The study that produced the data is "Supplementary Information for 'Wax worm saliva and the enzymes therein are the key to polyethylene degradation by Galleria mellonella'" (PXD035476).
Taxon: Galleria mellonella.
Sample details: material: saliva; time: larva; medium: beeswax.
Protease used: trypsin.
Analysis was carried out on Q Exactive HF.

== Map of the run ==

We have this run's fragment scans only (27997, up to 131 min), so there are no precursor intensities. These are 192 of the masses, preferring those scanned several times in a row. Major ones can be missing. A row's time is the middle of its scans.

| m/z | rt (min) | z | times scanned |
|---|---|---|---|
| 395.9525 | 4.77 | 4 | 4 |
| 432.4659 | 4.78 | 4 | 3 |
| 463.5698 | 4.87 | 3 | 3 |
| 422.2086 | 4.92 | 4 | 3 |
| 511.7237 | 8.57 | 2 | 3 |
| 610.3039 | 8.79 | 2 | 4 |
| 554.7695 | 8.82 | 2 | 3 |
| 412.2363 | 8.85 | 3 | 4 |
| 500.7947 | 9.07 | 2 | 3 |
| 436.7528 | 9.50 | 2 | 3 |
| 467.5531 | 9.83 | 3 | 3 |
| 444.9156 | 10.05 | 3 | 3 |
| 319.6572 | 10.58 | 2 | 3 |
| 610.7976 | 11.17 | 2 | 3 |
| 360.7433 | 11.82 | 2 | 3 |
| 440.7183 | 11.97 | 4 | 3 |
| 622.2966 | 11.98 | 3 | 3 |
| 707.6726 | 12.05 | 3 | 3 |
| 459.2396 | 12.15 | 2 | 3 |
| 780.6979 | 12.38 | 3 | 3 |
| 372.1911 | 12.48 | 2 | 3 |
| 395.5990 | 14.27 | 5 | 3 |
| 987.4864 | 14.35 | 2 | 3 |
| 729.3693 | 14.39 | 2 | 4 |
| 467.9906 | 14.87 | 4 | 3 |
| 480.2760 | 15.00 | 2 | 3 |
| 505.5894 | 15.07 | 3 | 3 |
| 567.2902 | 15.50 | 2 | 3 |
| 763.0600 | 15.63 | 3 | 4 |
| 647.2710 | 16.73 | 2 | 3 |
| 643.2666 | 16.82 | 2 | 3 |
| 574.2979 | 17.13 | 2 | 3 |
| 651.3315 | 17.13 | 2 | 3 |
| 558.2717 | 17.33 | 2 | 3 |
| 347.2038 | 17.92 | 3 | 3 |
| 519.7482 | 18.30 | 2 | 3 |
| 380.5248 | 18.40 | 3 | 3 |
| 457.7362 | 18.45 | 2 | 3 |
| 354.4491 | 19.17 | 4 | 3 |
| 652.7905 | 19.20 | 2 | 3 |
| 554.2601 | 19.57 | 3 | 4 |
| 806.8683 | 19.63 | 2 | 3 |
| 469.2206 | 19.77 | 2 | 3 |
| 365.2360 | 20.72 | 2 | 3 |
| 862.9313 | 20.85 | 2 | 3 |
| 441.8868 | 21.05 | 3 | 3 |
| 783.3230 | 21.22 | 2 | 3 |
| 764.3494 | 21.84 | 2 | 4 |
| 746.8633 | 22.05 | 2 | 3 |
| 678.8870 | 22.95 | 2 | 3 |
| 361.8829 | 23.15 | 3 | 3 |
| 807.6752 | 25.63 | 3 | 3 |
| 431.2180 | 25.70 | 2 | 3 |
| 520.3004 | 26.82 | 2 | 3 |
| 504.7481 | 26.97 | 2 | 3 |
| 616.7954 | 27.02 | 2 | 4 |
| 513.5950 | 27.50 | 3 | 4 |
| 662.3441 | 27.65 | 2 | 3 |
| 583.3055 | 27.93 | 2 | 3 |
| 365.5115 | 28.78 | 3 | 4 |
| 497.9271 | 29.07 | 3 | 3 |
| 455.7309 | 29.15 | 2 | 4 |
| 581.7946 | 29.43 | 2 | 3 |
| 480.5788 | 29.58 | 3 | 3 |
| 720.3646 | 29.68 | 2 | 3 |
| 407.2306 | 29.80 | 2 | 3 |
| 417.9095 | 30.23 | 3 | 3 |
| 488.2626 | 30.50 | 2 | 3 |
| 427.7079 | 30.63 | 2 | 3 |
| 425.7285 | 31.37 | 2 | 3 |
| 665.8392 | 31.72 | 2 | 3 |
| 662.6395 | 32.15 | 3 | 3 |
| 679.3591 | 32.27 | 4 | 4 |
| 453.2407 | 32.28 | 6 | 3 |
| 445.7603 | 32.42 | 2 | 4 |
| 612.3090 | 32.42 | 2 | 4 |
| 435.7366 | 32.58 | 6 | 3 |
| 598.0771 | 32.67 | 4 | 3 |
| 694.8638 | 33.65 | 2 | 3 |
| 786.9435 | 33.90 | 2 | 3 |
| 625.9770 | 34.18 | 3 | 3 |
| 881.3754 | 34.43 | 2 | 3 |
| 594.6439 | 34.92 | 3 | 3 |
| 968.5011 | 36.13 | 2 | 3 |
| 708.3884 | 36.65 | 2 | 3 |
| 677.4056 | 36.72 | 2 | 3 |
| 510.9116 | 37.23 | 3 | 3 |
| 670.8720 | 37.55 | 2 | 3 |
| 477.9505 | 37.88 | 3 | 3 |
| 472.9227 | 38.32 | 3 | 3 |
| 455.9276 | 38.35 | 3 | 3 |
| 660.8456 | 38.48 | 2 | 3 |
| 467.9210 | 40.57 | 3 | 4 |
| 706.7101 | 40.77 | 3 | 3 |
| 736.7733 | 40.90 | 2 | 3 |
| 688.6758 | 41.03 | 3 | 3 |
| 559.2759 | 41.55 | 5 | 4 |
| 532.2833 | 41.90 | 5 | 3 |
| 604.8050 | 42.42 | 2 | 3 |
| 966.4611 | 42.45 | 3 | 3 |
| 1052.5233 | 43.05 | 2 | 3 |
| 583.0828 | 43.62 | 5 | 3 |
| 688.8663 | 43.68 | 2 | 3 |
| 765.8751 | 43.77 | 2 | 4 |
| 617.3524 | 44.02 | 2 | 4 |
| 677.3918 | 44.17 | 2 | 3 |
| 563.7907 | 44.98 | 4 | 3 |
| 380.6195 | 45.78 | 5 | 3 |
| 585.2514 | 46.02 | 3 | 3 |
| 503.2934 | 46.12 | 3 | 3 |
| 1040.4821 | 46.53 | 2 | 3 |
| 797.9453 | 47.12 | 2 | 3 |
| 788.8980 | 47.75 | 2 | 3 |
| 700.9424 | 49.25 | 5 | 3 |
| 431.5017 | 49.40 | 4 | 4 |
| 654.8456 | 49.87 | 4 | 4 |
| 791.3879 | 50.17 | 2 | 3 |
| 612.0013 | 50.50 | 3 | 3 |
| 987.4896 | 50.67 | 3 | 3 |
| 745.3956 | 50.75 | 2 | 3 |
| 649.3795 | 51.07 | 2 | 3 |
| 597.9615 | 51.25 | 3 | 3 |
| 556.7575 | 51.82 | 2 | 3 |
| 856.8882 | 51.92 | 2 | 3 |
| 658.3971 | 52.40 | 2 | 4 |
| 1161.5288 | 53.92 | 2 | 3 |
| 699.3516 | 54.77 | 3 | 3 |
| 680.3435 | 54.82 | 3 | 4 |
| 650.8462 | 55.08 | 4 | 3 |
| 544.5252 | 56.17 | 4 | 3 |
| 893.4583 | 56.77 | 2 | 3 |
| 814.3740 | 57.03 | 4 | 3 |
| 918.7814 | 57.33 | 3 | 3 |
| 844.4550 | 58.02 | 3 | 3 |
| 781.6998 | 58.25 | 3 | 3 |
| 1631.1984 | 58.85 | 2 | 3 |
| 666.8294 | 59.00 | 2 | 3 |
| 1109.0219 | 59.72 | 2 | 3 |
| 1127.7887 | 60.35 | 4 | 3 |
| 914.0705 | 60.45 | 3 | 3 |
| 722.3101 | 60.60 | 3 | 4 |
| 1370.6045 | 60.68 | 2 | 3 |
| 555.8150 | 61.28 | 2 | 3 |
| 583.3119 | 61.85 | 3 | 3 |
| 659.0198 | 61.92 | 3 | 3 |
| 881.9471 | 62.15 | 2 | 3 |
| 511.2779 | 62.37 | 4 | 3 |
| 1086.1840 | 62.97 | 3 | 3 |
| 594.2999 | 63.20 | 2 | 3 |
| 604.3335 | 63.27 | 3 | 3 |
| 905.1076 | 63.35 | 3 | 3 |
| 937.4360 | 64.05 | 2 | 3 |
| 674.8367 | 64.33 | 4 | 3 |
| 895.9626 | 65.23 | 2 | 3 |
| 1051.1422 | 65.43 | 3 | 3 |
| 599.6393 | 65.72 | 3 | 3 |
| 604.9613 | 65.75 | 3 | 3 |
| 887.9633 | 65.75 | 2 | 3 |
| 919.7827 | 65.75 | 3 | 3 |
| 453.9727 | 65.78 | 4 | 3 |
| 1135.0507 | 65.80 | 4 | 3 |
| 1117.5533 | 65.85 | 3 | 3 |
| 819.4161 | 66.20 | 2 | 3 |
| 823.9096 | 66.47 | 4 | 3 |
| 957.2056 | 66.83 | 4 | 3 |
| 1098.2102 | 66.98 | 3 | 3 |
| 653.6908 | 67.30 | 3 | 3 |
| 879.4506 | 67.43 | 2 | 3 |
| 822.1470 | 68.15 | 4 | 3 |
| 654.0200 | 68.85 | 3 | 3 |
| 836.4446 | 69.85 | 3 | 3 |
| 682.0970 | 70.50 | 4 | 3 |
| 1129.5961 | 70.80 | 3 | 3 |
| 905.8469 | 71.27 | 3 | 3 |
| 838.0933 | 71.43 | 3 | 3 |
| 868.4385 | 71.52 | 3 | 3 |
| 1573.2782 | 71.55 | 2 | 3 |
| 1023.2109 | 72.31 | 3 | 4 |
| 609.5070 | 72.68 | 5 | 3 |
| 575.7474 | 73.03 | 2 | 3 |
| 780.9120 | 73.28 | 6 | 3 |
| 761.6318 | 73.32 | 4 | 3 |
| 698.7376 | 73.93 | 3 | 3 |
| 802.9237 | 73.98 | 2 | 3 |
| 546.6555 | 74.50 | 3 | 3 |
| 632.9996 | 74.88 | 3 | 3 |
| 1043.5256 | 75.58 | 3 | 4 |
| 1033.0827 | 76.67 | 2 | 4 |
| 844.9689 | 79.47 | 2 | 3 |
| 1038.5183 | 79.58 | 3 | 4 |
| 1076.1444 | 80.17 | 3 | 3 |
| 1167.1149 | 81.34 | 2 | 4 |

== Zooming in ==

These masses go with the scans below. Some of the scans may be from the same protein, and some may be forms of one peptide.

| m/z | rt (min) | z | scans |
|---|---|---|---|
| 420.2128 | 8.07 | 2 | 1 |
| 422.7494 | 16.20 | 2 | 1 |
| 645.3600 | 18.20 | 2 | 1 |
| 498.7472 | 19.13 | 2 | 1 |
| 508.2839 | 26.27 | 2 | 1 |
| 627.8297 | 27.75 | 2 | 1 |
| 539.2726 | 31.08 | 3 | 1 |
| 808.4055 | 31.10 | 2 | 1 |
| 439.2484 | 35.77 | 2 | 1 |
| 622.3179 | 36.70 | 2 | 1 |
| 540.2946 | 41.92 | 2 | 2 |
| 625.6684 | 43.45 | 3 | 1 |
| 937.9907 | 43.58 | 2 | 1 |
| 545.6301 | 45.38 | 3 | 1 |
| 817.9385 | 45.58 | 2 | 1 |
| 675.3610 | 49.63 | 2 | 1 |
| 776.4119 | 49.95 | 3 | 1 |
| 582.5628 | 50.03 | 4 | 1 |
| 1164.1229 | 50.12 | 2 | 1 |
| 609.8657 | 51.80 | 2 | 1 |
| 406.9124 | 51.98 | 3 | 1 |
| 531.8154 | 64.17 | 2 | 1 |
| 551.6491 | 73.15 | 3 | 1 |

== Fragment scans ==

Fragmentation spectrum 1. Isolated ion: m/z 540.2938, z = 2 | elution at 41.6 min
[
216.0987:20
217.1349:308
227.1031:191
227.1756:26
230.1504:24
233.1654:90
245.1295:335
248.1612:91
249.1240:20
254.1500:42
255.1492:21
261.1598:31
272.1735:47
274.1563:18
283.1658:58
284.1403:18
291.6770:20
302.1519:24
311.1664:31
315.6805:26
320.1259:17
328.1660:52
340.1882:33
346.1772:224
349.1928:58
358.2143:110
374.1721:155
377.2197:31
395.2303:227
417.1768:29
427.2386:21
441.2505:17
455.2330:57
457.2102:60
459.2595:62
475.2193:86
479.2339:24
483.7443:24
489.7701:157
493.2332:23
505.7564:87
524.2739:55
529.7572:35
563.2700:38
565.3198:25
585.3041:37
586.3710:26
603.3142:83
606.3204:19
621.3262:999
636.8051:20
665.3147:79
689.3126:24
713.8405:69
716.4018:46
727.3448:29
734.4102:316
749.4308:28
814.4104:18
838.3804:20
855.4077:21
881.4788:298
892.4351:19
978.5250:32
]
Possible peptides:
#1 TPFLPEFTK | 0.99
Source protein: Serpin B8-like (LOC113512298, A0A6J1WET7)
Fragment assignments: PF-CO internal at 217.13, PE internal at 227.10, y2-H2O at 230.15, FL-CO internal at 233.17, PF internal at 245.13, y2 at 248.16, FT internal at 249.12, FL internal at 261.16, y5++ at 311.17, b3-H2O at 328.17, LPE internal at 340.19, b3 at 346.18, PFL internal at 358.21, PEF internal at 374.17, y3-H2O at 377.22, y3 at 395.23, b4 at 459.26, PEFT internal at 475.22, y8++ at 489.77, y4 at 524.27, y5-H2O at 603.31, y5 at 621.33, y6-H2O at 716.40, y6 at 734.41, b7-H2O at 814.41, y7 at 881.48, y8 at 978.53

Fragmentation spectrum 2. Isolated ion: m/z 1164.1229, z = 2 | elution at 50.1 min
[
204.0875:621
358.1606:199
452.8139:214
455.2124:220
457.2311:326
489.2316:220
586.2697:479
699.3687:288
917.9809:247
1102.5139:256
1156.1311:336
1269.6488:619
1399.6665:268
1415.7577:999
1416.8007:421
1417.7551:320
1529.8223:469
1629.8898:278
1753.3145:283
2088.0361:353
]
Possible peptides:
#1 ELVDELVNPGVHVDSVIHEVK | 0.90
Source protein: Serpin B8-like (LOC113512298, A0A6J1WET7)
Fragment assignments: DEL internal at 358.16, b4 at 457.23, b5 at 586.27, b6 at 699.37, y13 at 1415.76, y14 at 1529.82

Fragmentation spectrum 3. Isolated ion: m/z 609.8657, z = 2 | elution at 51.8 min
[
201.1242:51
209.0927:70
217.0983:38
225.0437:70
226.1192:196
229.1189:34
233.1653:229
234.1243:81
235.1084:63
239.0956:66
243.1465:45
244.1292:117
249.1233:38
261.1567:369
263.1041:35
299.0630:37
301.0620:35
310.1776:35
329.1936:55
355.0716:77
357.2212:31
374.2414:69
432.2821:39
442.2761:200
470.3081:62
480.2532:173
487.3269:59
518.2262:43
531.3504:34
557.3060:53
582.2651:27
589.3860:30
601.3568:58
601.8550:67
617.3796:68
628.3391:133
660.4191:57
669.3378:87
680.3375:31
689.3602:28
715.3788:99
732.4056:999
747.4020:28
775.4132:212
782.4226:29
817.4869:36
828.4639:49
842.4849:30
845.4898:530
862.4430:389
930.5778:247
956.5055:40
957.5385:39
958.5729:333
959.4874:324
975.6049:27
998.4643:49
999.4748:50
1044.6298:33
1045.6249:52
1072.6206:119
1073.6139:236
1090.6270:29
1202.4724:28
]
Possible peptides:
#1 RLSLFDLLNK | 0.99
Source protein: Serpin B8-like (LOC113512298, A0A6J1WET7)
Fragment assignments: LS internal at 201.12, DL internal at 229.12, FD-CO internal at 235.11, y2-H2O at 243.15, y2-NH3 at 244.13, y2 at 261.16, FD internal at 263.10, b3 at 357.22, y3 at 374.24, b4 at 470.31, y4 at 487.33, a5 at 589.39, prec-NH3++ at 601.36, prec-NH3++ M+1 at 601.86, b5 at 617.38, b6-NH3 at 715.38, b6 at 732.41, b7-NH3 at 828.46, b7 at 845.49, a8 at 930.58, b8 at 958.57, a9 at 1044.63, b9 at 1072.62
Probably co-isolated: LFPSFADIGPR, charge 2, m/z 610.33; its peaks: y3 at 329.19, y4 at 442.28, y5 at 557.31, y6 at 628.34, y7 at 775.41, y8 at 862.44

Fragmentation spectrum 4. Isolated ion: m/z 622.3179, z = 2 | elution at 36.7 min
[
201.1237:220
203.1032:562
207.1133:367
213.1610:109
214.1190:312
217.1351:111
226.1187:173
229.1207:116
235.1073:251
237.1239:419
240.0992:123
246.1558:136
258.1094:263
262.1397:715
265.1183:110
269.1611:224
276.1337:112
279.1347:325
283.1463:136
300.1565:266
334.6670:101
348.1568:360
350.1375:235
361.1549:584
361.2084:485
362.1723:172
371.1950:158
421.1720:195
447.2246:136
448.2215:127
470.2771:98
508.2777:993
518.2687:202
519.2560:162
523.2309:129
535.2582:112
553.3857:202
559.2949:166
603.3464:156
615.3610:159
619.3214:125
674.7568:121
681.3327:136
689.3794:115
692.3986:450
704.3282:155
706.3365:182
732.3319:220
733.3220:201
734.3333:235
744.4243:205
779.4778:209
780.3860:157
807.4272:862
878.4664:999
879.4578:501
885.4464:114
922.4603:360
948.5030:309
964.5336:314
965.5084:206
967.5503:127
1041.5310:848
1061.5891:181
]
Possible peptides:
#1 TTYADAIFVDK | 0.99
Source protein: Serpin B8-like (LOC113512298, A0A6J1WET7)
Fragment assignments: b2 at 203.10, ADA internal at 258.11, y2 at 262.14, DAI internal at 300.16, b3-H2O at 348.16, YAD internal at 350.14, y3 at 361.21, FVD internal at 362.17, ADAI internal at 371.20, YADA internal at 421.17, DAIF internal at 447.22, y4 at 508.28, y5-H2O at 603.35, y6 at 692.40, y7 at 807.43, y8 at 878.47, y9 at 1041.53

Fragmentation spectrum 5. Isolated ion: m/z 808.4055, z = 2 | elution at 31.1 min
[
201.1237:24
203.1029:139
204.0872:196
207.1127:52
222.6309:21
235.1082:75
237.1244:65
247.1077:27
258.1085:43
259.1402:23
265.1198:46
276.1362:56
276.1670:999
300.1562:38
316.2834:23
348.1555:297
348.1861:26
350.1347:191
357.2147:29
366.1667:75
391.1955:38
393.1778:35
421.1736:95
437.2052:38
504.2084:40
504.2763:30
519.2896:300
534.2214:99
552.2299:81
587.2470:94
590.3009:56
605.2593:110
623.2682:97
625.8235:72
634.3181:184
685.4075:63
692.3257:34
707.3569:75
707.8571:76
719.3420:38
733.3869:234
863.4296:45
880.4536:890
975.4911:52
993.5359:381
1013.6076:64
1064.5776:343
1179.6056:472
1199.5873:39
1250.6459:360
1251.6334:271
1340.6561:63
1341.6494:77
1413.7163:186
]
Against scan 4, the neutral mass is about 372.18 Da heavier. Shared peaks include scan 4's b2. Shifted by that mass: that scan's y2 to 634.32 (y5 here), y3 to 733.39 (y6 here), y4 to 880.45 (y7 here), y6 to 1064.58 (y9 here), y7 to 1179.61 (y10 here).
Possible peptides:
#1 TTYADAIFVDKDTR | 0.99
Source protein: Serpin B8-like (LOC113512298, A0A6J1WET7)
Fragment assignments: b2 at 203.10, YA-CO internal at 207.11, YA internal at 235.11, TY-CO internal at 237.12, TY-H2O internal at 247.11, ADA internal at 258.11, y2-NH3 at 259.14, TY internal at 265.12, y2 at 276.17, DAI internal at 300.16, b3-H2O at 348.16, YAD internal at 350.13, b3 at 366.17, y3 at 391.20, YADA internal at 421.17, b4 at 437.21, y4 at 519.29, b5-H2O at 534.22, b5 at 552.23, y10++ at 590.30, b6-H2O at 605.26, b6 at 623.27, y11++ at 625.82, y5 at 634.32, y12++ at 707.36, y12++ M+1 at 707.86, y6 at 733.39, y7-NH3 at 863.43, y7 at 880.45, y8 at 993.54, y9 at 1064.58, y10 at 1179.61, y11 at 1250.65, y12 at 1413.72

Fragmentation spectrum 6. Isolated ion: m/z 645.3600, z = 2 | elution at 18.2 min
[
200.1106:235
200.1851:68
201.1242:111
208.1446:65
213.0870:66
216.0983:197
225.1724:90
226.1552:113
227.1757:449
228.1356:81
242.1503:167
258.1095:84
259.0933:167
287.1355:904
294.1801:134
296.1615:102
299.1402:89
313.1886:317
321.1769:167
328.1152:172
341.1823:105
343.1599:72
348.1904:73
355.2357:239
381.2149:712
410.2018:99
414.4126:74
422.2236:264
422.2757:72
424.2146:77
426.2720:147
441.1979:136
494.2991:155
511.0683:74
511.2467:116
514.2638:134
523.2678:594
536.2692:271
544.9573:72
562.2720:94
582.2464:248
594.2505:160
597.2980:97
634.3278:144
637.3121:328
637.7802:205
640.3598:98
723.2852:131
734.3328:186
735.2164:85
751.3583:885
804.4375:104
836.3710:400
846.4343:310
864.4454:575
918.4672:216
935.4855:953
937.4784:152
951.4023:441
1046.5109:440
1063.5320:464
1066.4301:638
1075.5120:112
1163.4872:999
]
Possible peptides:
#1 LLQALNTNTSSK | 0.99
Source protein: Serpin B8-like (LOC113512298, A0A6J1WET7)
Fragment assignments: NT internal at 216.10, b2 at 227.18, LN internal at 228.14, LQ internal at 242.15, LQA internal at 313.19, y3 at 321.18, b3 at 355.24, y4 at 422.22, y8-NH3++ at 424.21, b4 at 426.27, y10-H2O++ at 523.27, y5 at 536.27, y6 at 637.31, y7-NH3 at 734.33, y7 at 751.36, y8-H2O at 846.43, y8 at 864.45, y9-NH3 at 918.47, y9 at 935.49, y10-NH3 at 1046.51, y10 at 1063.53

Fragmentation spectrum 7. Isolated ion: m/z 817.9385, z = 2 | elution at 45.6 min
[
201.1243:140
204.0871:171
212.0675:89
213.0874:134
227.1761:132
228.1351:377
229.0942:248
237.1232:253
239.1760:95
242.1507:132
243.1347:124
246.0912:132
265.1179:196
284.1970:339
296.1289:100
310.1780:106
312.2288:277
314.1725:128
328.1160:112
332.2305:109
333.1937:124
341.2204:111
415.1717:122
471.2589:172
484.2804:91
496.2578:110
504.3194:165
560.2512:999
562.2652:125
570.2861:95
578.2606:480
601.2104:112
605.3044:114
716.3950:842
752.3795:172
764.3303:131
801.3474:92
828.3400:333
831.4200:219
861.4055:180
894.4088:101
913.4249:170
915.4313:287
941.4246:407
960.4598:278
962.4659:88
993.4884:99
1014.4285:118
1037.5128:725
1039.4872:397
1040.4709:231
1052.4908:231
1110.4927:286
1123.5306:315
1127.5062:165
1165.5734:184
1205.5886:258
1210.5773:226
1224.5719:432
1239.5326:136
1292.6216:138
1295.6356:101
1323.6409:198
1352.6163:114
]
Possible peptides:
#1 VVLLSAHYFSGQWK | 0.90
Source protein: Serpin B8-like (LOC113512298, A0A6J1WET7)
Fragment assignments: b3 at 312.23, y2 at 333.19, y9++ at 562.27, y5 at 605.30, y6 at 752.38, y7 at 915.43, y8 at 1052.49, y9 at 1123.53, y10 at 1210.58, y11 at 1323.64
Probably co-isolated: LPDDSGEGGLWVTYEDPDTAGKK, charge 3, m/z 817.38; its peaks: y3 at 332.23, y7 at 716.40, b9 at 828.34, y8 at 831.42, b10 at 941.42, y9 at 960.46, b11 at 1127.51, y11 at 1224.57

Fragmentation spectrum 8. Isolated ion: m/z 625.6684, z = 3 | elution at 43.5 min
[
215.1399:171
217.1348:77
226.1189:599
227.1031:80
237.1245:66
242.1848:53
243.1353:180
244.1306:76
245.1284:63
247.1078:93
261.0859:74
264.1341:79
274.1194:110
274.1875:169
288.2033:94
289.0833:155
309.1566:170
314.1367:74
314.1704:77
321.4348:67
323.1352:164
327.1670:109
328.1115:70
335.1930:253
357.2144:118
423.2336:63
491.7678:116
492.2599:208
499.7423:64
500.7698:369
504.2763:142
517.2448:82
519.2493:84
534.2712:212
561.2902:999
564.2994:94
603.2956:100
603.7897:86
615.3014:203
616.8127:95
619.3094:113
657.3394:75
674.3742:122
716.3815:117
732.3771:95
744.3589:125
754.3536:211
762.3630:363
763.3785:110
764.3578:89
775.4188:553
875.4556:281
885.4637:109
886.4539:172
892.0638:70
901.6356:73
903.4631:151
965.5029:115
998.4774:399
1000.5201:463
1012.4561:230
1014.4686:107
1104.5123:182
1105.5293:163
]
Possible peptides:
#1 DKIEEFLPQTLPESTK | 0.99
Source protein: Serpin B8-like (LOC113512298, A0A6J1WET7)
Fragment assignments: TL internal at 215.14, b2-H2O at 226.12, b2-NH3 at 227.10, KI internal at 242.18, IE internal at 243.14, b2 at 244.13, PQT-H2O internal at 309.16, PES internal at 314.14, PQT internal at 327.17, y3 at 335.19, b3 at 357.21, y9-H2O++ at 491.77, y9-NH3++ at 492.26, y9++ at 500.77, IEEF internal at 519.25, y5 at 561.29, b5 at 615.30, y6-NH3 at 657.34, y6 at 674.37, b6-H2O at 744.36, b6 at 762.36, y7 at 775.42, b7 at 875.46, y8-H2O at 885.46, y8-NH3 at 886.45, y9 at 1000.52

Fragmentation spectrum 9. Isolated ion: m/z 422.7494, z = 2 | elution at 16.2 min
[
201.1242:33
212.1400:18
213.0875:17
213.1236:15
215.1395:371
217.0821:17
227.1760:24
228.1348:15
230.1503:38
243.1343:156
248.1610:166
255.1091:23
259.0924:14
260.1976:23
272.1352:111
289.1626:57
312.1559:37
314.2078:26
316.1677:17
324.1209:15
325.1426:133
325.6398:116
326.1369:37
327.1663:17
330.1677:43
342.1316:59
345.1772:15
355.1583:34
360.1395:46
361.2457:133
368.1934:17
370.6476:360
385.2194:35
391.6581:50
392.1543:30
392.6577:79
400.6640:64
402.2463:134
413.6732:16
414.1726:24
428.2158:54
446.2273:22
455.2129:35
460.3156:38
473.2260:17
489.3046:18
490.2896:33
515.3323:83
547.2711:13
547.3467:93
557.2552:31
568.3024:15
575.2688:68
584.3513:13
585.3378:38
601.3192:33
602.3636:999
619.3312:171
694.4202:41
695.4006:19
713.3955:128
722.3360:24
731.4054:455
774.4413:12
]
Possible peptides:
#1 IESLINR | 0.99
Source protein: Serpin B8-like (LOC113512298, A0A6J1WET7)
Fragment assignments: SL internal at 201.12, a2 at 215.14, ES internal at 217.08, LI internal at 227.18, IN internal at 228.13, b2 at 243.13, y2-NH3 at 272.14, y2 at 289.16, b3-H2O at 312.16, SLI internal at 314.21, b3 at 330.17, y3-NH3 at 385.22, y3 at 402.25, y4 at 515.33, y5-H2O at 584.35, y5-NH3 at 585.34, y5 at 602.36, y6-H2O at 713.40, y6 at 731.41
Probably co-isolated: KSETEFSVITK, charge 3, m/z 423.56; its peaks: y2 at 248.16, b3 at 345.18, y3 at 361.25, b4 at 446.23, y4 at 460.32, y5 at 547.35, b5 at 575.27, b6 at 722.34

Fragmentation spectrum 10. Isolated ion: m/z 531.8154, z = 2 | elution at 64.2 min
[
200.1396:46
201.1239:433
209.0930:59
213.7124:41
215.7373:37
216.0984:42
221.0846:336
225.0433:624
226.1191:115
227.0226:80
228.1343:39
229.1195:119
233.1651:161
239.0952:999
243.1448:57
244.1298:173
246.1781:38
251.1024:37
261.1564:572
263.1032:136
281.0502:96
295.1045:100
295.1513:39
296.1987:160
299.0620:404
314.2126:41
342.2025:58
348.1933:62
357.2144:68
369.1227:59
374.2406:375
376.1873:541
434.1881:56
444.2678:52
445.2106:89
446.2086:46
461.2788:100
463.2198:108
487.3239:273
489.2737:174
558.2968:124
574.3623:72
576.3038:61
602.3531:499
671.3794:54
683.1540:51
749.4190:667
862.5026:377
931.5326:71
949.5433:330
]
Against scan 3, this peptide measures about 156.10 Da lighter. The peaks in common include that scan's y2, y3 and y4. Shifted by that mass: that scan's b3 to 201.12 (b2 here), b4 to 314.21 (b3 here), b5 to 461.28 (b4 here), b6 to 576.30 (b5 here).
Possible peptides:
#1 LSLFDLLNK | 0.99
Source protein: Serpin B8-like (LOC113512298, A0A6J1WET7)
Fragment assignments: LN-CO internal at 200.14, b2 at 201.12, LN internal at 228.13, DL internal at 229.12, y2-H2O at 243.14, y2-NH3 at 244.13, y2 at 261.16, FD internal at 263.10, b3-H2O at 296.20, b3 at 314.21, DLL internal at 342.20, SLF internal at 348.19, y3-NH3 at 357.21, y3 at 374.24, LFD internal at 376.19, b4 at 461.28, SLFD internal at 463.22, y4 at 487.32, LFDL internal at 489.27, b5-H2O at 558.30, b5 at 576.30, y5 at 602.35, b6-H2O at 671.38, y6 at 749.42, y7 at 862.50, y8-H2O at 931.53, y8 at 949.54

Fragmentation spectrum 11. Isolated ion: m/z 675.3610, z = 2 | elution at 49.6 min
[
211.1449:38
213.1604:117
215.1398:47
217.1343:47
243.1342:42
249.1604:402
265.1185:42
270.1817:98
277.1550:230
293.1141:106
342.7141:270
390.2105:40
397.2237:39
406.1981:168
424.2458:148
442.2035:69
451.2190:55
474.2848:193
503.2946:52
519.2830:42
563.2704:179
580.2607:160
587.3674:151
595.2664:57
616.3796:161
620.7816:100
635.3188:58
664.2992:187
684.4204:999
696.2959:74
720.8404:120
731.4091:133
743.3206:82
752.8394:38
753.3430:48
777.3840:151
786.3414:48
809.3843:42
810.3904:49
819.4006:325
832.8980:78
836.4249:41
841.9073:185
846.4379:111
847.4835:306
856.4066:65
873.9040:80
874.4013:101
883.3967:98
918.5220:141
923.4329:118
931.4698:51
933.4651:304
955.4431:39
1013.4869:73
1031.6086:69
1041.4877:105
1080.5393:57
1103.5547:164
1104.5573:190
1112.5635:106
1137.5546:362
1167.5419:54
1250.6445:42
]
Possible peptides:
#1 VLGFSN(deam)DILTNR | 0.99
Source protein: Serpin B8-like (LOC113512298, A0A6J1WET7)
Fragment assignments: b2 at 213.16, b3 at 270.18, y3 at 390.21, y4 at 503.29, y5 at 616.38, y6 at 731.41, y7 at 846.44, y8 at 933.47, y9 at 1080.54, y10 at 1137.55, y11 at 1250.64

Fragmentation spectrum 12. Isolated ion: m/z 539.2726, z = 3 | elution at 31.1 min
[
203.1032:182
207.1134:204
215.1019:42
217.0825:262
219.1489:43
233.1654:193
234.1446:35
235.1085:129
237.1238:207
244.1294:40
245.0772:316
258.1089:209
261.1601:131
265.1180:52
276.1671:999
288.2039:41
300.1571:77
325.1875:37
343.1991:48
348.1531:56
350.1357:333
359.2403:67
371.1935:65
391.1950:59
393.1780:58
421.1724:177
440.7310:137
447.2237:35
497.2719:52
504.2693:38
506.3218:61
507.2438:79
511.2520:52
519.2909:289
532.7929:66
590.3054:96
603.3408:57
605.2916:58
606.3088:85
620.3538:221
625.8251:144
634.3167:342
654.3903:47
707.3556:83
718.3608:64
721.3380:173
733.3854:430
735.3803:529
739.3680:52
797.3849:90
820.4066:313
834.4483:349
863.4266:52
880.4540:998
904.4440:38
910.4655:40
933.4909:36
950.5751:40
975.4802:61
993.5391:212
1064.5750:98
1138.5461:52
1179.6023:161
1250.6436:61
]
Same neutral mass as scan 5, in a different charge state and at about the same time. Shared peaks include scan 5's y7, y8, y9, y10, y10++, y11, y11++ and y12++.
Possible peptides:
#1 TTYADAIFVDKDTR | 0.99
Source protein: Serpin B8-like (LOC113512298, A0A6J1WET7)
Fragment assignments: b2 at 203.10, YA-CO internal at 207.11, VD internal at 215.10, DT internal at 217.08, IF-CO internal at 233.17, YA internal at 235.11, TY-CO internal at 237.12, DK internal at 244.13, ADA internal at 258.11, IF internal at 261.16, TY internal at 265.12, y2 at 276.17, DAI internal at 300.16, VDK internal at 343.20, b3-H2O at 348.15, YAD internal at 350.14, ADAI internal at 371.19, y3 at 391.20, YADA internal at 421.17, y7++ at 440.73, DAIF internal at 447.22, y8++ at 497.27, y4 at 519.29, y9++ at 532.79, y10++ at 590.31, y11++ at 625.83, y5 at 634.32, y12++ at 707.36, y6 at 733.39, y7-NH3 at 863.43, y7 at 880.45, y8 at 993.54, y9 at 1064.58, y10 at 1179.60, y11 at 1250.64

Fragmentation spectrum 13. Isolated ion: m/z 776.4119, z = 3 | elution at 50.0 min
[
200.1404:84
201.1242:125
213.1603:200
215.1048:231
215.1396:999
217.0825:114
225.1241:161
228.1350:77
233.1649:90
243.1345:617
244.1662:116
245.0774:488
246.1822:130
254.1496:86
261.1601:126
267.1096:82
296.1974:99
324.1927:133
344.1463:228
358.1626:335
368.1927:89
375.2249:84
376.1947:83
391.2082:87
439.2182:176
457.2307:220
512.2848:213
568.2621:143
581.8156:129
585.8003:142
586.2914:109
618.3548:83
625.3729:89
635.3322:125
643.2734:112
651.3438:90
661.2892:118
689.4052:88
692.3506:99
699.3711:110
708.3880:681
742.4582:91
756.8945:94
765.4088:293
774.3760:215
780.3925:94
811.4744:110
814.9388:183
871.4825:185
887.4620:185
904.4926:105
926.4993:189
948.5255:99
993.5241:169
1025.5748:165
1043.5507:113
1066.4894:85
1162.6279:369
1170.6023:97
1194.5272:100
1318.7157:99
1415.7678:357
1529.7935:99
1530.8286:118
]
Possible peptides:
#1 ELVDELVNPGVHVDSVIHEVK | 0.99
Source protein: Serpin B8-like (LOC113512298, A0A6J1WET7)
Fragment assignments: LV internal at 213.16, VD internal at 215.10, a2 at 215.14, DE-CO internal at 217.08, b2-H2O at 225.12, b2 at 243.13, DE internal at 245.08, y2 at 246.18, PGV internal at 254.15, HE internal at 267.11, b3-H2O at 324.19, VDE internal at 344.15, DEL internal at 358.16, VNPG internal at 368.19, y3 at 375.22, PGVH internal at 391.21, b4-H2O at 439.22, b4 at 457.23, y4 at 512.28, b5-H2O at 568.26, y10++ at 581.82, y5 at 625.37, y12-NH3++ at 651.34, y13++ at 708.39, y14-NH3++ at 756.89, y14++ at 765.41, y7 at 811.47, y15++ at 814.94, y16++ at 871.48, y8 at 926.50, y18++ at 993.52, y9 at 1025.57, y10 at 1162.63, y12 at 1318.72, y13 at 1415.77

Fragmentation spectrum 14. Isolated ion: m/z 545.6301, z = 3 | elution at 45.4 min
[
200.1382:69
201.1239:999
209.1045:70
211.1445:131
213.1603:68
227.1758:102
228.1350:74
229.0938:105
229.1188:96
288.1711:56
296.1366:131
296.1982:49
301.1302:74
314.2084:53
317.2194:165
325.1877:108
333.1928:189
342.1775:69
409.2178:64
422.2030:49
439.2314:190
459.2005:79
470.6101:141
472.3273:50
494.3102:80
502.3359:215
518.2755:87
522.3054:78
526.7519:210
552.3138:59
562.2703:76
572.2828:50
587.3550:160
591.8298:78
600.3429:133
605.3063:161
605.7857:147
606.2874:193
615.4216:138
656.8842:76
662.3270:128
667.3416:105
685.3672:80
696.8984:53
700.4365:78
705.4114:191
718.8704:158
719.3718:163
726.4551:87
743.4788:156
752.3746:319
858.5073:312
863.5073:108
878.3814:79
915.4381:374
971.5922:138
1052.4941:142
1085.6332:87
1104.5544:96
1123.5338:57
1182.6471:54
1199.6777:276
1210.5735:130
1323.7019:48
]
The same neutral mass as scan 7, in a different charge state and at about the same time. The peaks in common include scan 7's y2, y5, y6, y7, y8, y9, y9++ and y10.
Possible peptides:
#1 VVLLSAHYFSGQWK | 0.99
Source protein: Serpin B8-like (LOC113512298, A0A6J1WET7)
Fragment assignments: SAH internal at 296.14, LLS-H2O internal at 296.20, LLS internal at 314.21, y2 at 333.19, LSAH internal at 409.22, SAHY internal at 459.20, y4 at 518.28, y8++ at 526.75, y9++ at 562.27, y5 at 605.31, y10++ at 605.79, y10++ M+1 at 606.29, y11++ at 662.33, y12++ at 718.87, y12++ M+1 at 719.37, y6 at 752.37, y7 at 915.44, y8 at 1052.49, y9 at 1123.53, y10 at 1210.57

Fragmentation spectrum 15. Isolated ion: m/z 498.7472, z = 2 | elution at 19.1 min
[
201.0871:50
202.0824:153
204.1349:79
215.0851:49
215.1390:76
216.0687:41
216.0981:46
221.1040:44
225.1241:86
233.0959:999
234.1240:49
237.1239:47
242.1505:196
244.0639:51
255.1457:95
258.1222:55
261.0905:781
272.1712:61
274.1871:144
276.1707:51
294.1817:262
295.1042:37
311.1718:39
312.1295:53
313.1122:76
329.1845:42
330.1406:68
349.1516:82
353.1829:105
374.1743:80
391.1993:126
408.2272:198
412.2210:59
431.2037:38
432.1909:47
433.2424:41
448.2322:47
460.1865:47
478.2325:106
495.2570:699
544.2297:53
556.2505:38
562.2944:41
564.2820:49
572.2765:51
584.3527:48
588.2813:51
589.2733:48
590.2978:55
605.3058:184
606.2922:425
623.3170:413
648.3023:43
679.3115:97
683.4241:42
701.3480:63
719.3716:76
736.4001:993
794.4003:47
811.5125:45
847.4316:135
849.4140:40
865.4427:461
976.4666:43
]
Possible peptides:
#1 MELQSNFK | 0.99
Source protein: Serpin B8-like (LOC113512298, A0A6J1WET7)
Fragment assignments: SN internal at 202.08, QS internal at 216.10, a2 at 233.10, LQ internal at 242.15, b2 at 261.09, y2-H2O at 276.17, y2 at 294.18, LQS-H2O internal at 311.17, QSN-H2O internal at 312.13, LQS internal at 329.18, QSN internal at 330.14, SNF internal at 349.15, b3 at 374.17, y3-NH3 at 391.20, y3 at 408.23, y4-NH3 at 478.23, y4 at 495.26, y5-H2O at 605.31, y5-NH3 at 606.29, y5 at 623.32, y6-NH3 at 719.37, y6 at 736.40, y7-H2O at 847.43, y7 at 865.44

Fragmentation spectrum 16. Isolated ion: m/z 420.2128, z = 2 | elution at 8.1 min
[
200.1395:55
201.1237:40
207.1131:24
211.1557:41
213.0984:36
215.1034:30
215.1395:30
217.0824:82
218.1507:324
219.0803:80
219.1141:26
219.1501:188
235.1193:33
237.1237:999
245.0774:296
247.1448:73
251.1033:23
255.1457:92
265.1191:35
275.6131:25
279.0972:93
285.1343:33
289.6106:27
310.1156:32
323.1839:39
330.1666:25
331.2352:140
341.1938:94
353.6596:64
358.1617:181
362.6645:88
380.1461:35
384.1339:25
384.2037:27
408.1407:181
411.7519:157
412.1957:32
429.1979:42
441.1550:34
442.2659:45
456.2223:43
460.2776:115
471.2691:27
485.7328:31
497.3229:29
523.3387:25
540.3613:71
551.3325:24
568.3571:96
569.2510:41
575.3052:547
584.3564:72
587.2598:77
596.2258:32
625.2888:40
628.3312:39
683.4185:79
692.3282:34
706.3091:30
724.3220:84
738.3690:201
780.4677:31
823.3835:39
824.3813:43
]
Possible peptides:
#1 TYDEIAK | 0.99
Source protein: Serpin B8-like (LOC113512298, A0A6J1WET7)
Fragment assignments: y2-H2O at 200.14, y2-NH3 at 201.12, DE-CO internal at 217.08, y2 at 218.15, a2 at 237.12, DE internal at 245.08, YD-CO internal at 251.10, b2 at 265.12, YD internal at 279.10, y3 at 331.24, DEI internal at 358.16, b3 at 380.15, YDE internal at 408.14, DEIA internal at 429.20, y4-H2O at 442.27, y4 at 460.28, y5 at 575.31, y6 at 738.37

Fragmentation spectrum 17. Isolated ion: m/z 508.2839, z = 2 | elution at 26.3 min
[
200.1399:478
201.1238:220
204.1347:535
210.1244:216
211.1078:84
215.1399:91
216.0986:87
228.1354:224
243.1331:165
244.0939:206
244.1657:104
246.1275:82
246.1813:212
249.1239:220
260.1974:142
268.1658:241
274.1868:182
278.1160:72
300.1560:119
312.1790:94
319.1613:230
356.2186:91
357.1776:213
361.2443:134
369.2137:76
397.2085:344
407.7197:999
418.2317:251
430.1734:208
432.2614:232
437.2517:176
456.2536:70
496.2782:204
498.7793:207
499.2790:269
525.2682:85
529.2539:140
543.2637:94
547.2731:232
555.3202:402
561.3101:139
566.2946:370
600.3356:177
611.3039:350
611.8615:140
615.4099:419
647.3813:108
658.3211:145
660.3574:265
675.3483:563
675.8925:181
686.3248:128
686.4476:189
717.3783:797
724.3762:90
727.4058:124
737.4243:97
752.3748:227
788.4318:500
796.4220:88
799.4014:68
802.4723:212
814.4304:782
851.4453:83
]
Possible peptides:
#1 QVINEWVK | 0.99
Source protein: Serpin B8-like (LOC113512298, A0A6J1WET7)
Fragment assignments: a2 at 200.14, b2-H2O at 210.12, b2-NH3 at 211.11, b2 at 228.14, y2 at 246.18, INE internal at 357.18, NEW internal at 430.17, y3 at 432.26, b4-H2O at 437.25, prec-H2O++ at 499.28, y4 at 561.31, b5-H2O at 566.29, y5-NH3 at 658.32, y5 at 675.35, b6-H2O at 752.37, y6 at 788.43, b7-H2O at 851.45

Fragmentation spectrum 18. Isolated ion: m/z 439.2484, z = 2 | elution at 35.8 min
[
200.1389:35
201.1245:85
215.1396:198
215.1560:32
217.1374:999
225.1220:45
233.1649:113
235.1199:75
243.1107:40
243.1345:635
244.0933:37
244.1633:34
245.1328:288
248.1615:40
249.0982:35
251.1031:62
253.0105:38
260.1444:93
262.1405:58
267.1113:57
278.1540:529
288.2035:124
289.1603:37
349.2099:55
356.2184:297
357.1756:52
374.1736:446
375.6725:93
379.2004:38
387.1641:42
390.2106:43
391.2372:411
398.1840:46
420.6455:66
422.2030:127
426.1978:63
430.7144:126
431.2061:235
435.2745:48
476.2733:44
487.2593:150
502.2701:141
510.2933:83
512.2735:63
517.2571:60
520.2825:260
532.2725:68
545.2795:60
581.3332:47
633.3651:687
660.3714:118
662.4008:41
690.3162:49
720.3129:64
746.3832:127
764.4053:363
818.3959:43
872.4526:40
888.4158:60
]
Possible peptides:
#1 LMIEIMK | 0.99
Source protein: Serpin B8-like (LOC113512298, A0A6J1WET7)
Fragment assignments: IE-CO internal at 215.14, a2 at 217.14, IE-H2O internal at 225.12, IE internal at 243.13, b2 at 245.13, y2-H2O at 260.14, y2 at 278.15, IEI internal at 356.22, MIE internal at 374.17, y3 at 391.24, b4 at 487.26, y4-H2O at 502.27, y4 at 520.28, y5 at 633.37, y6 at 764.41

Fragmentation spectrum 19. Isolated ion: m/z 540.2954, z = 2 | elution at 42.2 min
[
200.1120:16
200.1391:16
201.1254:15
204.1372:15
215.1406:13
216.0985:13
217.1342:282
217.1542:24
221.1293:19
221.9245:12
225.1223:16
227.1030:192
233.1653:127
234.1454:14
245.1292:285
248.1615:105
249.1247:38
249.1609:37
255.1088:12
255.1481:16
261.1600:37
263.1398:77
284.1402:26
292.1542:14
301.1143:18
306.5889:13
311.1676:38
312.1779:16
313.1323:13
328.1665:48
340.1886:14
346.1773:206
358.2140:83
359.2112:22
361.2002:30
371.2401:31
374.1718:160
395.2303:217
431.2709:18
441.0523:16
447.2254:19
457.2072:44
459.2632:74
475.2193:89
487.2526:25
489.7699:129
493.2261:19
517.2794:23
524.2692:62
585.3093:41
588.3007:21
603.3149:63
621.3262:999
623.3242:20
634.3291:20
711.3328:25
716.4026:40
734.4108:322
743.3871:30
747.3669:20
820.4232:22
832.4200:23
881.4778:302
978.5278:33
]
The same precursor as scan 1. Recurring here: scan 1's y3, y4, y5, y5++, y6, y7, y8 and y8++.
Possible peptides:
#1 TPFLPEFTK | 0.99
Source protein: Serpin B8-like (LOC113512298, A0A6J1WET7)
Fragment assignments: PF-CO internal at 217.13, FT-CO internal at 221.13, PE internal at 227.10, FL-CO internal at 233.17, PF internal at 245.13, y2 at 248.16, FT internal at 249.12, FL internal at 261.16, y5++ at 311.17, b3-H2O at 328.17, LPE internal at 340.19, b3 at 346.18, PFL internal at 358.21, PEF internal at 374.17, y3 at 395.23, b4 at 459.26, PEFT internal at 475.22, y8++ at 489.77, y4 at 524.27, y5-H2O at 603.31, y5 at 621.33, y6-H2O at 716.40, y6 at 734.41, b7 at 832.42, y7 at 881.48, y8 at 978.53

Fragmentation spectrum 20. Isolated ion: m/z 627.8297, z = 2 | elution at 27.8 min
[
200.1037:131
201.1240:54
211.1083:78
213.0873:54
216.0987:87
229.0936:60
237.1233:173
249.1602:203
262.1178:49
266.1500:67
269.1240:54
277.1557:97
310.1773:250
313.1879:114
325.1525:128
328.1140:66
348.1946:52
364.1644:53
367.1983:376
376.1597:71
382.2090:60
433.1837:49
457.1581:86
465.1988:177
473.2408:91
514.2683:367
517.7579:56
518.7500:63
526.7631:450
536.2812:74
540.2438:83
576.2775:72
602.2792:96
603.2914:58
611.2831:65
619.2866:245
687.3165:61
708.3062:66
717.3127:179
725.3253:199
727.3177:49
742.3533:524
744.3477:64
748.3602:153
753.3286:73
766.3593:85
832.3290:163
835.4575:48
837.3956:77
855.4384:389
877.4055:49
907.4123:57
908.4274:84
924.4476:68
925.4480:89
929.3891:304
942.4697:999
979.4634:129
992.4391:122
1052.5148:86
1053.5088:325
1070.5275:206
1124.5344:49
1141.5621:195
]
Possible peptides:
#1 LAQSLNNFGYK | 0.99
Source protein: Serpin B8-like (LOC113512298, A0A6J1WET7)
Fragment assignments: AQ internal at 200.10, SL internal at 201.12, QS internal at 216.10, NN internal at 229.09, NF internal at 262.12, y2 at 310.18, b3 at 313.19, y3 at 367.20, NNF internal at 376.16, b4-H2O at 382.21, NNFG internal at 433.18, y4 at 514.27, y9-H2O++ at 526.76, y5-NH3 at 611.28, y6-NH3 at 725.33, y6 at 742.35, y7 at 855.44, y8-NH3 at 925.45, y8 at 942.47, y9-H2O at 1052.51, y9-NH3 at 1053.51, y9 at 1070.53, y10-NH3 at 1124.53, y10 at 1141.56

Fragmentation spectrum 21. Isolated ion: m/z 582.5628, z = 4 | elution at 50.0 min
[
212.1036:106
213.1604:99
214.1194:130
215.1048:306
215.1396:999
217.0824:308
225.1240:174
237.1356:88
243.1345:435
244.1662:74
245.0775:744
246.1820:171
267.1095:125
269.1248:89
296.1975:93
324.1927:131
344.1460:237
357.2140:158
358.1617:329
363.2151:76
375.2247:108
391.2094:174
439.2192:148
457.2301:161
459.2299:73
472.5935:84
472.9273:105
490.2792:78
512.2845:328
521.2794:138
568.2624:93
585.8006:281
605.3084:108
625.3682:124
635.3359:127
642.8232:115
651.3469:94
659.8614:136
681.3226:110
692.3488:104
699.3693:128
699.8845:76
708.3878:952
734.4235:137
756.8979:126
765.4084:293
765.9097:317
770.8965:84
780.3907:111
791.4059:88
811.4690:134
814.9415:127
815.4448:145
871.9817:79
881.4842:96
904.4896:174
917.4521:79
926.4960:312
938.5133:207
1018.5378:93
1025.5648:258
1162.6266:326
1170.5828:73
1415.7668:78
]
Same neutral mass as scan 13, in a different charge state and at about the same time. The peaks in common include that scan's y7, y8, y9, y10, y13, y13++, y14++ and y15++.
Possible peptides:
#1 ELVDELVNPGVHVDSVIHEVK | 0.99
Source protein: Serpin B8-like (LOC113512298, A0A6J1WET7)
Fragment assignments: NP internal at 212.10, LV internal at 213.16, VN internal at 214.12, VD internal at 215.10, a2 at 215.14, DE-CO internal at 217.08, b2-H2O at 225.12, VH internal at 237.14, b2 at 243.13, DE internal at 245.08, y2 at 246.18, HE internal at 267.11, NPG internal at 269.12, b3-H2O at 324.19, VDE internal at 344.15, y3-H2O at 357.21, DEL internal at 358.16, y3 at 375.22, PGVH internal at 391.21, b4-H2O at 439.22, b4 at 457.23, y13+++ at 472.59, y13+++ M+1 at 472.93, PGVHV internal at 490.28, y4 at 512.28, b5-H2O at 568.26, PGVHVD internal at 605.31, y5 at 625.37, y12-NH3++ at 651.35, y12++ at 659.86, y13++ at 708.39, y14-NH3++ at 756.90, y14++ at 765.41, y14++ M+1 at 765.91, y7 at 811.47, y15++ at 814.94, y15++ M+1 at 815.44, y8 at 926.50, y9 at 1025.56, y10 at 1162.63, y13 at 1415.77

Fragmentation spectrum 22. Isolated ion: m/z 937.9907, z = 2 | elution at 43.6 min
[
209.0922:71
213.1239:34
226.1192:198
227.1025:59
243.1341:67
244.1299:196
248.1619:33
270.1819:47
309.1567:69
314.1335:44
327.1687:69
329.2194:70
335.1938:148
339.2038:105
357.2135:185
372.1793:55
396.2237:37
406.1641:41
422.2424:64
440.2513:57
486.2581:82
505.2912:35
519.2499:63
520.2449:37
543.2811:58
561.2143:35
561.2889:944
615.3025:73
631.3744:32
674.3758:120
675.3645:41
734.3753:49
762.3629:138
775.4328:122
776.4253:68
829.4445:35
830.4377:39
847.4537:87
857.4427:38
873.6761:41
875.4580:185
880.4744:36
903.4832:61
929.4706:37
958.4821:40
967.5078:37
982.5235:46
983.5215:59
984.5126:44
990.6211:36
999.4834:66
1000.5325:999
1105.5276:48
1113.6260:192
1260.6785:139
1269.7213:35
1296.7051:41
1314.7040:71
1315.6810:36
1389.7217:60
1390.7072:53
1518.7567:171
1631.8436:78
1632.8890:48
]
The same neutral mass as scan 8, in a different charge state and at about the same time. Recurring here: that scan's b5, b6, b7, y3, y5, y6, y7 and y9.
Possible peptides:
#1 DKIEEFLPQTLPESTK | 0.99
Source protein: Serpin B8-like (LOC113512298, A0A6J1WET7)
Fragment assignments: b2-H2O at 226.12, b2-NH3 at 227.10, IE internal at 243.13, b2 at 244.13, y2 at 248.16, PQT-H2O internal at 309.16, PES internal at 314.13, PQT internal at 327.17, a3 at 329.22, y3 at 335.19, b3-H2O at 339.20, b3 at 357.21, IEE internal at 372.18, EEF internal at 406.16, LPQT internal at 440.25, b4 at 486.26, IEEF internal at 519.25, y5-H2O at 543.28, y5 at 561.29, b5 at 615.30, y6 at 674.38, a6 at 734.38, b6 at 762.36, y7 at 775.43, a7 at 847.45, b7-H2O at 857.44, b7 at 875.46, y15++ at 880.47, y8 at 903.48, prec-NH3++ at 929.47, y9-H2O at 982.52, y9-NH3 at 983.52, y9 at 1000.53, y10 at 1113.63, y11 at 1260.68, b11-H2O at 1296.71, b11 at 1314.70, y12 at 1389.72, y13 at 1518.76, y14 at 1631.84

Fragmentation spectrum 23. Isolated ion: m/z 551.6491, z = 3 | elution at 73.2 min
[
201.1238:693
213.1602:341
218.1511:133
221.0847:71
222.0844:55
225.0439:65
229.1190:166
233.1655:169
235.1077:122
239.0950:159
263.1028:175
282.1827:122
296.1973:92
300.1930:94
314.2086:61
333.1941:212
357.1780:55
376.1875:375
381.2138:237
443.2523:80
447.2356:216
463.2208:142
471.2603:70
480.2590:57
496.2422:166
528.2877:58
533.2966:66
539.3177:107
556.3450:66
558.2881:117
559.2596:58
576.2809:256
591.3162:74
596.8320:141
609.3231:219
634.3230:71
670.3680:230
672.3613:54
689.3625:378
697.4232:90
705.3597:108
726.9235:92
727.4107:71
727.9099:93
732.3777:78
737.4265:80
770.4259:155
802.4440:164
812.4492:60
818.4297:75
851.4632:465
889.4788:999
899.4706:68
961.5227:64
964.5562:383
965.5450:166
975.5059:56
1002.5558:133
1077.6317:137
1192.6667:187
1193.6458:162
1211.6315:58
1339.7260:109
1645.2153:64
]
Against scan 10, the neutral mass is about 590.31 Da heavier. Shared peaks include scan 10's b2 and b3. Shifted by that mass: that scan's y2 to 851.46 (y7 here), y3 to 964.56 (y8 here), y4 to 1077.63 (y9 here), y5 to 1192.67 (y10 here), y6 to 1339.73 (y11 here).
Possible peptides:
#1 LSLFDLLNKLDYAK | 0.99
Source protein: Serpin B8-like (LOC113512298, A0A6J1WET7)
Fragment assignments: b2 at 201.12, y2 at 218.15, b3-H2O at 296.20, b3 at 314.21, LFD internal at 376.19, y3 at 381.21, SLFD internal at 463.22, NKLD internal at 471.26, y4 at 496.24, y9++ at 539.32, b5-H2O at 558.29, y5-H2O at 591.32, y10++ at 596.83, y5 at 609.32, y11++ at 670.37, y6 at 737.43, y13++ at 770.43, y7 at 851.46, y8 at 964.56, y9 at 1077.63, y10 at 1192.67, y11 at 1339.73
Probably co-isolated: VLSLLENWK, charge 2, m/z 551.32; its peaks: b2 at 213.16, b3 at 300.19, y2 at 333.19, y3 at 447.24, y4 at 576.28, y5 at 689.36, y6 at 802.44, y7 at 889.48

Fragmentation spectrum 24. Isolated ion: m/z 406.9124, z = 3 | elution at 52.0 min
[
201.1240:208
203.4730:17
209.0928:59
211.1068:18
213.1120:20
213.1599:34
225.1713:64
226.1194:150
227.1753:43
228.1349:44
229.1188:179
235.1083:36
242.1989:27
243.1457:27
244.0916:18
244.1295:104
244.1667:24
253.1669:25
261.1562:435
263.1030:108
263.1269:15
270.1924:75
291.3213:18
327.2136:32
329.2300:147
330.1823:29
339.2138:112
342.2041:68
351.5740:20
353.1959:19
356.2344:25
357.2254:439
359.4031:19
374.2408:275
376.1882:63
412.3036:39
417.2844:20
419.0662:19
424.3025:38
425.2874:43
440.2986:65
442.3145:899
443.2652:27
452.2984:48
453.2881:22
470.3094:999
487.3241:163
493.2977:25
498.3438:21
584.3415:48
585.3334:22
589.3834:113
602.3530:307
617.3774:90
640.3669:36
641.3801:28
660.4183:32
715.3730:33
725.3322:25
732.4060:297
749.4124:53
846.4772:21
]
Same neutral mass as scan 3, at another charge and at about the same time. Recurring here: scan 3's b3, b4, b5, b6, y2, y3 and y4.
Possible peptides:
#1 RLSLFDLLNK | 0.99
Source protein: Serpin B8-like (LOC113512298, A0A6J1WET7)
Fragment assignments: LS internal at 201.12, LL internal at 227.18, LN internal at 228.13, DL internal at 229.12, FD-CO internal at 235.11, a2 at 242.20, y2-H2O at 243.15, y2-NH3 at 244.13, y4++ at 244.17, b2-NH3 at 253.17, y2 at 261.16, FD internal at 263.10, b2 at 270.19, a3 at 329.23, b3-H2O at 339.21, DLL internal at 342.20, b3 at 357.23, y3 at 374.24, LFD internal at 376.19, a4 at 442.31, b4-H2O at 452.30, b4 at 470.31, y4 at 487.32, y5-H2O at 584.34, a5 at 589.38, y5 at 602.35, b5 at 617.38, b6-NH3 at 715.37, b6 at 732.41

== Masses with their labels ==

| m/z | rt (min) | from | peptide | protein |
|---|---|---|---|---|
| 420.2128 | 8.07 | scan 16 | TYDEIAK | Serpin B8-like (A0A6J1WET7) |
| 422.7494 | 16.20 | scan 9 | IESLINR | Serpin B8-like (A0A6J1WET7) |
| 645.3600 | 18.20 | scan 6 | LLQALNTNTSSK | Serpin B8-like (A0A6J1WET7) |
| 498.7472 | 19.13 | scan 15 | MELQSNFK | Serpin B8-like (A0A6J1WET7) |
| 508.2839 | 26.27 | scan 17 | QVINEWVK | Serpin B8-like (A0A6J1WET7) |
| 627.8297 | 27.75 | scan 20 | LAQSLNNFGYK | Serpin B8-like (A0A6J1WET7) |
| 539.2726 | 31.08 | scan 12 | TTYADAIFVDKDTR | Serpin B8-like (A0A6J1WET7) |
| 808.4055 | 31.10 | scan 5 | TTYADAIFVDKDTR | Serpin B8-like (A0A6J1WET7) |
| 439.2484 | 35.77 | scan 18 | LMIEIMK | Serpin B8-like (A0A6J1WET7) |
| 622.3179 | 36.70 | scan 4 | TTYADAIFVDK | Serpin B8-like (A0A6J1WET7) |
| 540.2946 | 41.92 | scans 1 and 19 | TPFLPEFTK | Serpin B8-like (A0A6J1WET7) |
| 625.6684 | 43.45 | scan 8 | DKIEEFLPQTLPESTK | Serpin B8-like (A0A6J1WET7) |
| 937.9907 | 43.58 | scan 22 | DKIEEFLPQTLPESTK | Serpin B8-like (A0A6J1WET7) |
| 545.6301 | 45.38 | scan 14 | VVLLSAHYFSGQWK | Serpin B8-like (A0A6J1WET7) |
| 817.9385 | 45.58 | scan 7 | VVLLSAHYFSGQWK | Serpin B8-like (A0A6J1WET7) |
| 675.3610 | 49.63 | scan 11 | VLGFSN(deam)DILTNR | Serpin B8-like (A0A6J1WET7) |
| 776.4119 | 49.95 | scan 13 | ELVDELVNPGVHVDSVIHEVK | Serpin B8-like (A0A6J1WET7) |
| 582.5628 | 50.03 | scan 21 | ELVDELVNPGVHVDSVIHEVK | Serpin B8-like (A0A6J1WET7) |
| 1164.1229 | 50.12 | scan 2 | ELVDELVNPGVHVDSVIHEVK | Serpin B8-like (A0A6J1WET7) |
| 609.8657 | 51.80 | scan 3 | RLSLFDLLNK | Serpin B8-like (A0A6J1WET7) |
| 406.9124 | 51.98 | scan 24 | RLSLFDLLNK | Serpin B8-like (A0A6J1WET7) |
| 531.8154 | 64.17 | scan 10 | LSLFDLLNK | Serpin B8-like (A0A6J1WET7) |
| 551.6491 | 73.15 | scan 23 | LSLFDLLNKLDYAK | Serpin B8-like (A0A6J1WET7) |

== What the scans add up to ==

- Scans 1, 2, 3, 4, 5, 6, 7, 8, 9, 10, 11, 12, 13, 14, 15, 16, 17, 18, 19, 20, 21, 22, 23 and 24: 17 peptides of Serpin B8-like (LOC113512298, A0A6J1WET7). These scans cover residues 38-55, 85-103, 112-137, 167-174, 179-217, 273-294, 307-314 and 368-388 of its 442 residues.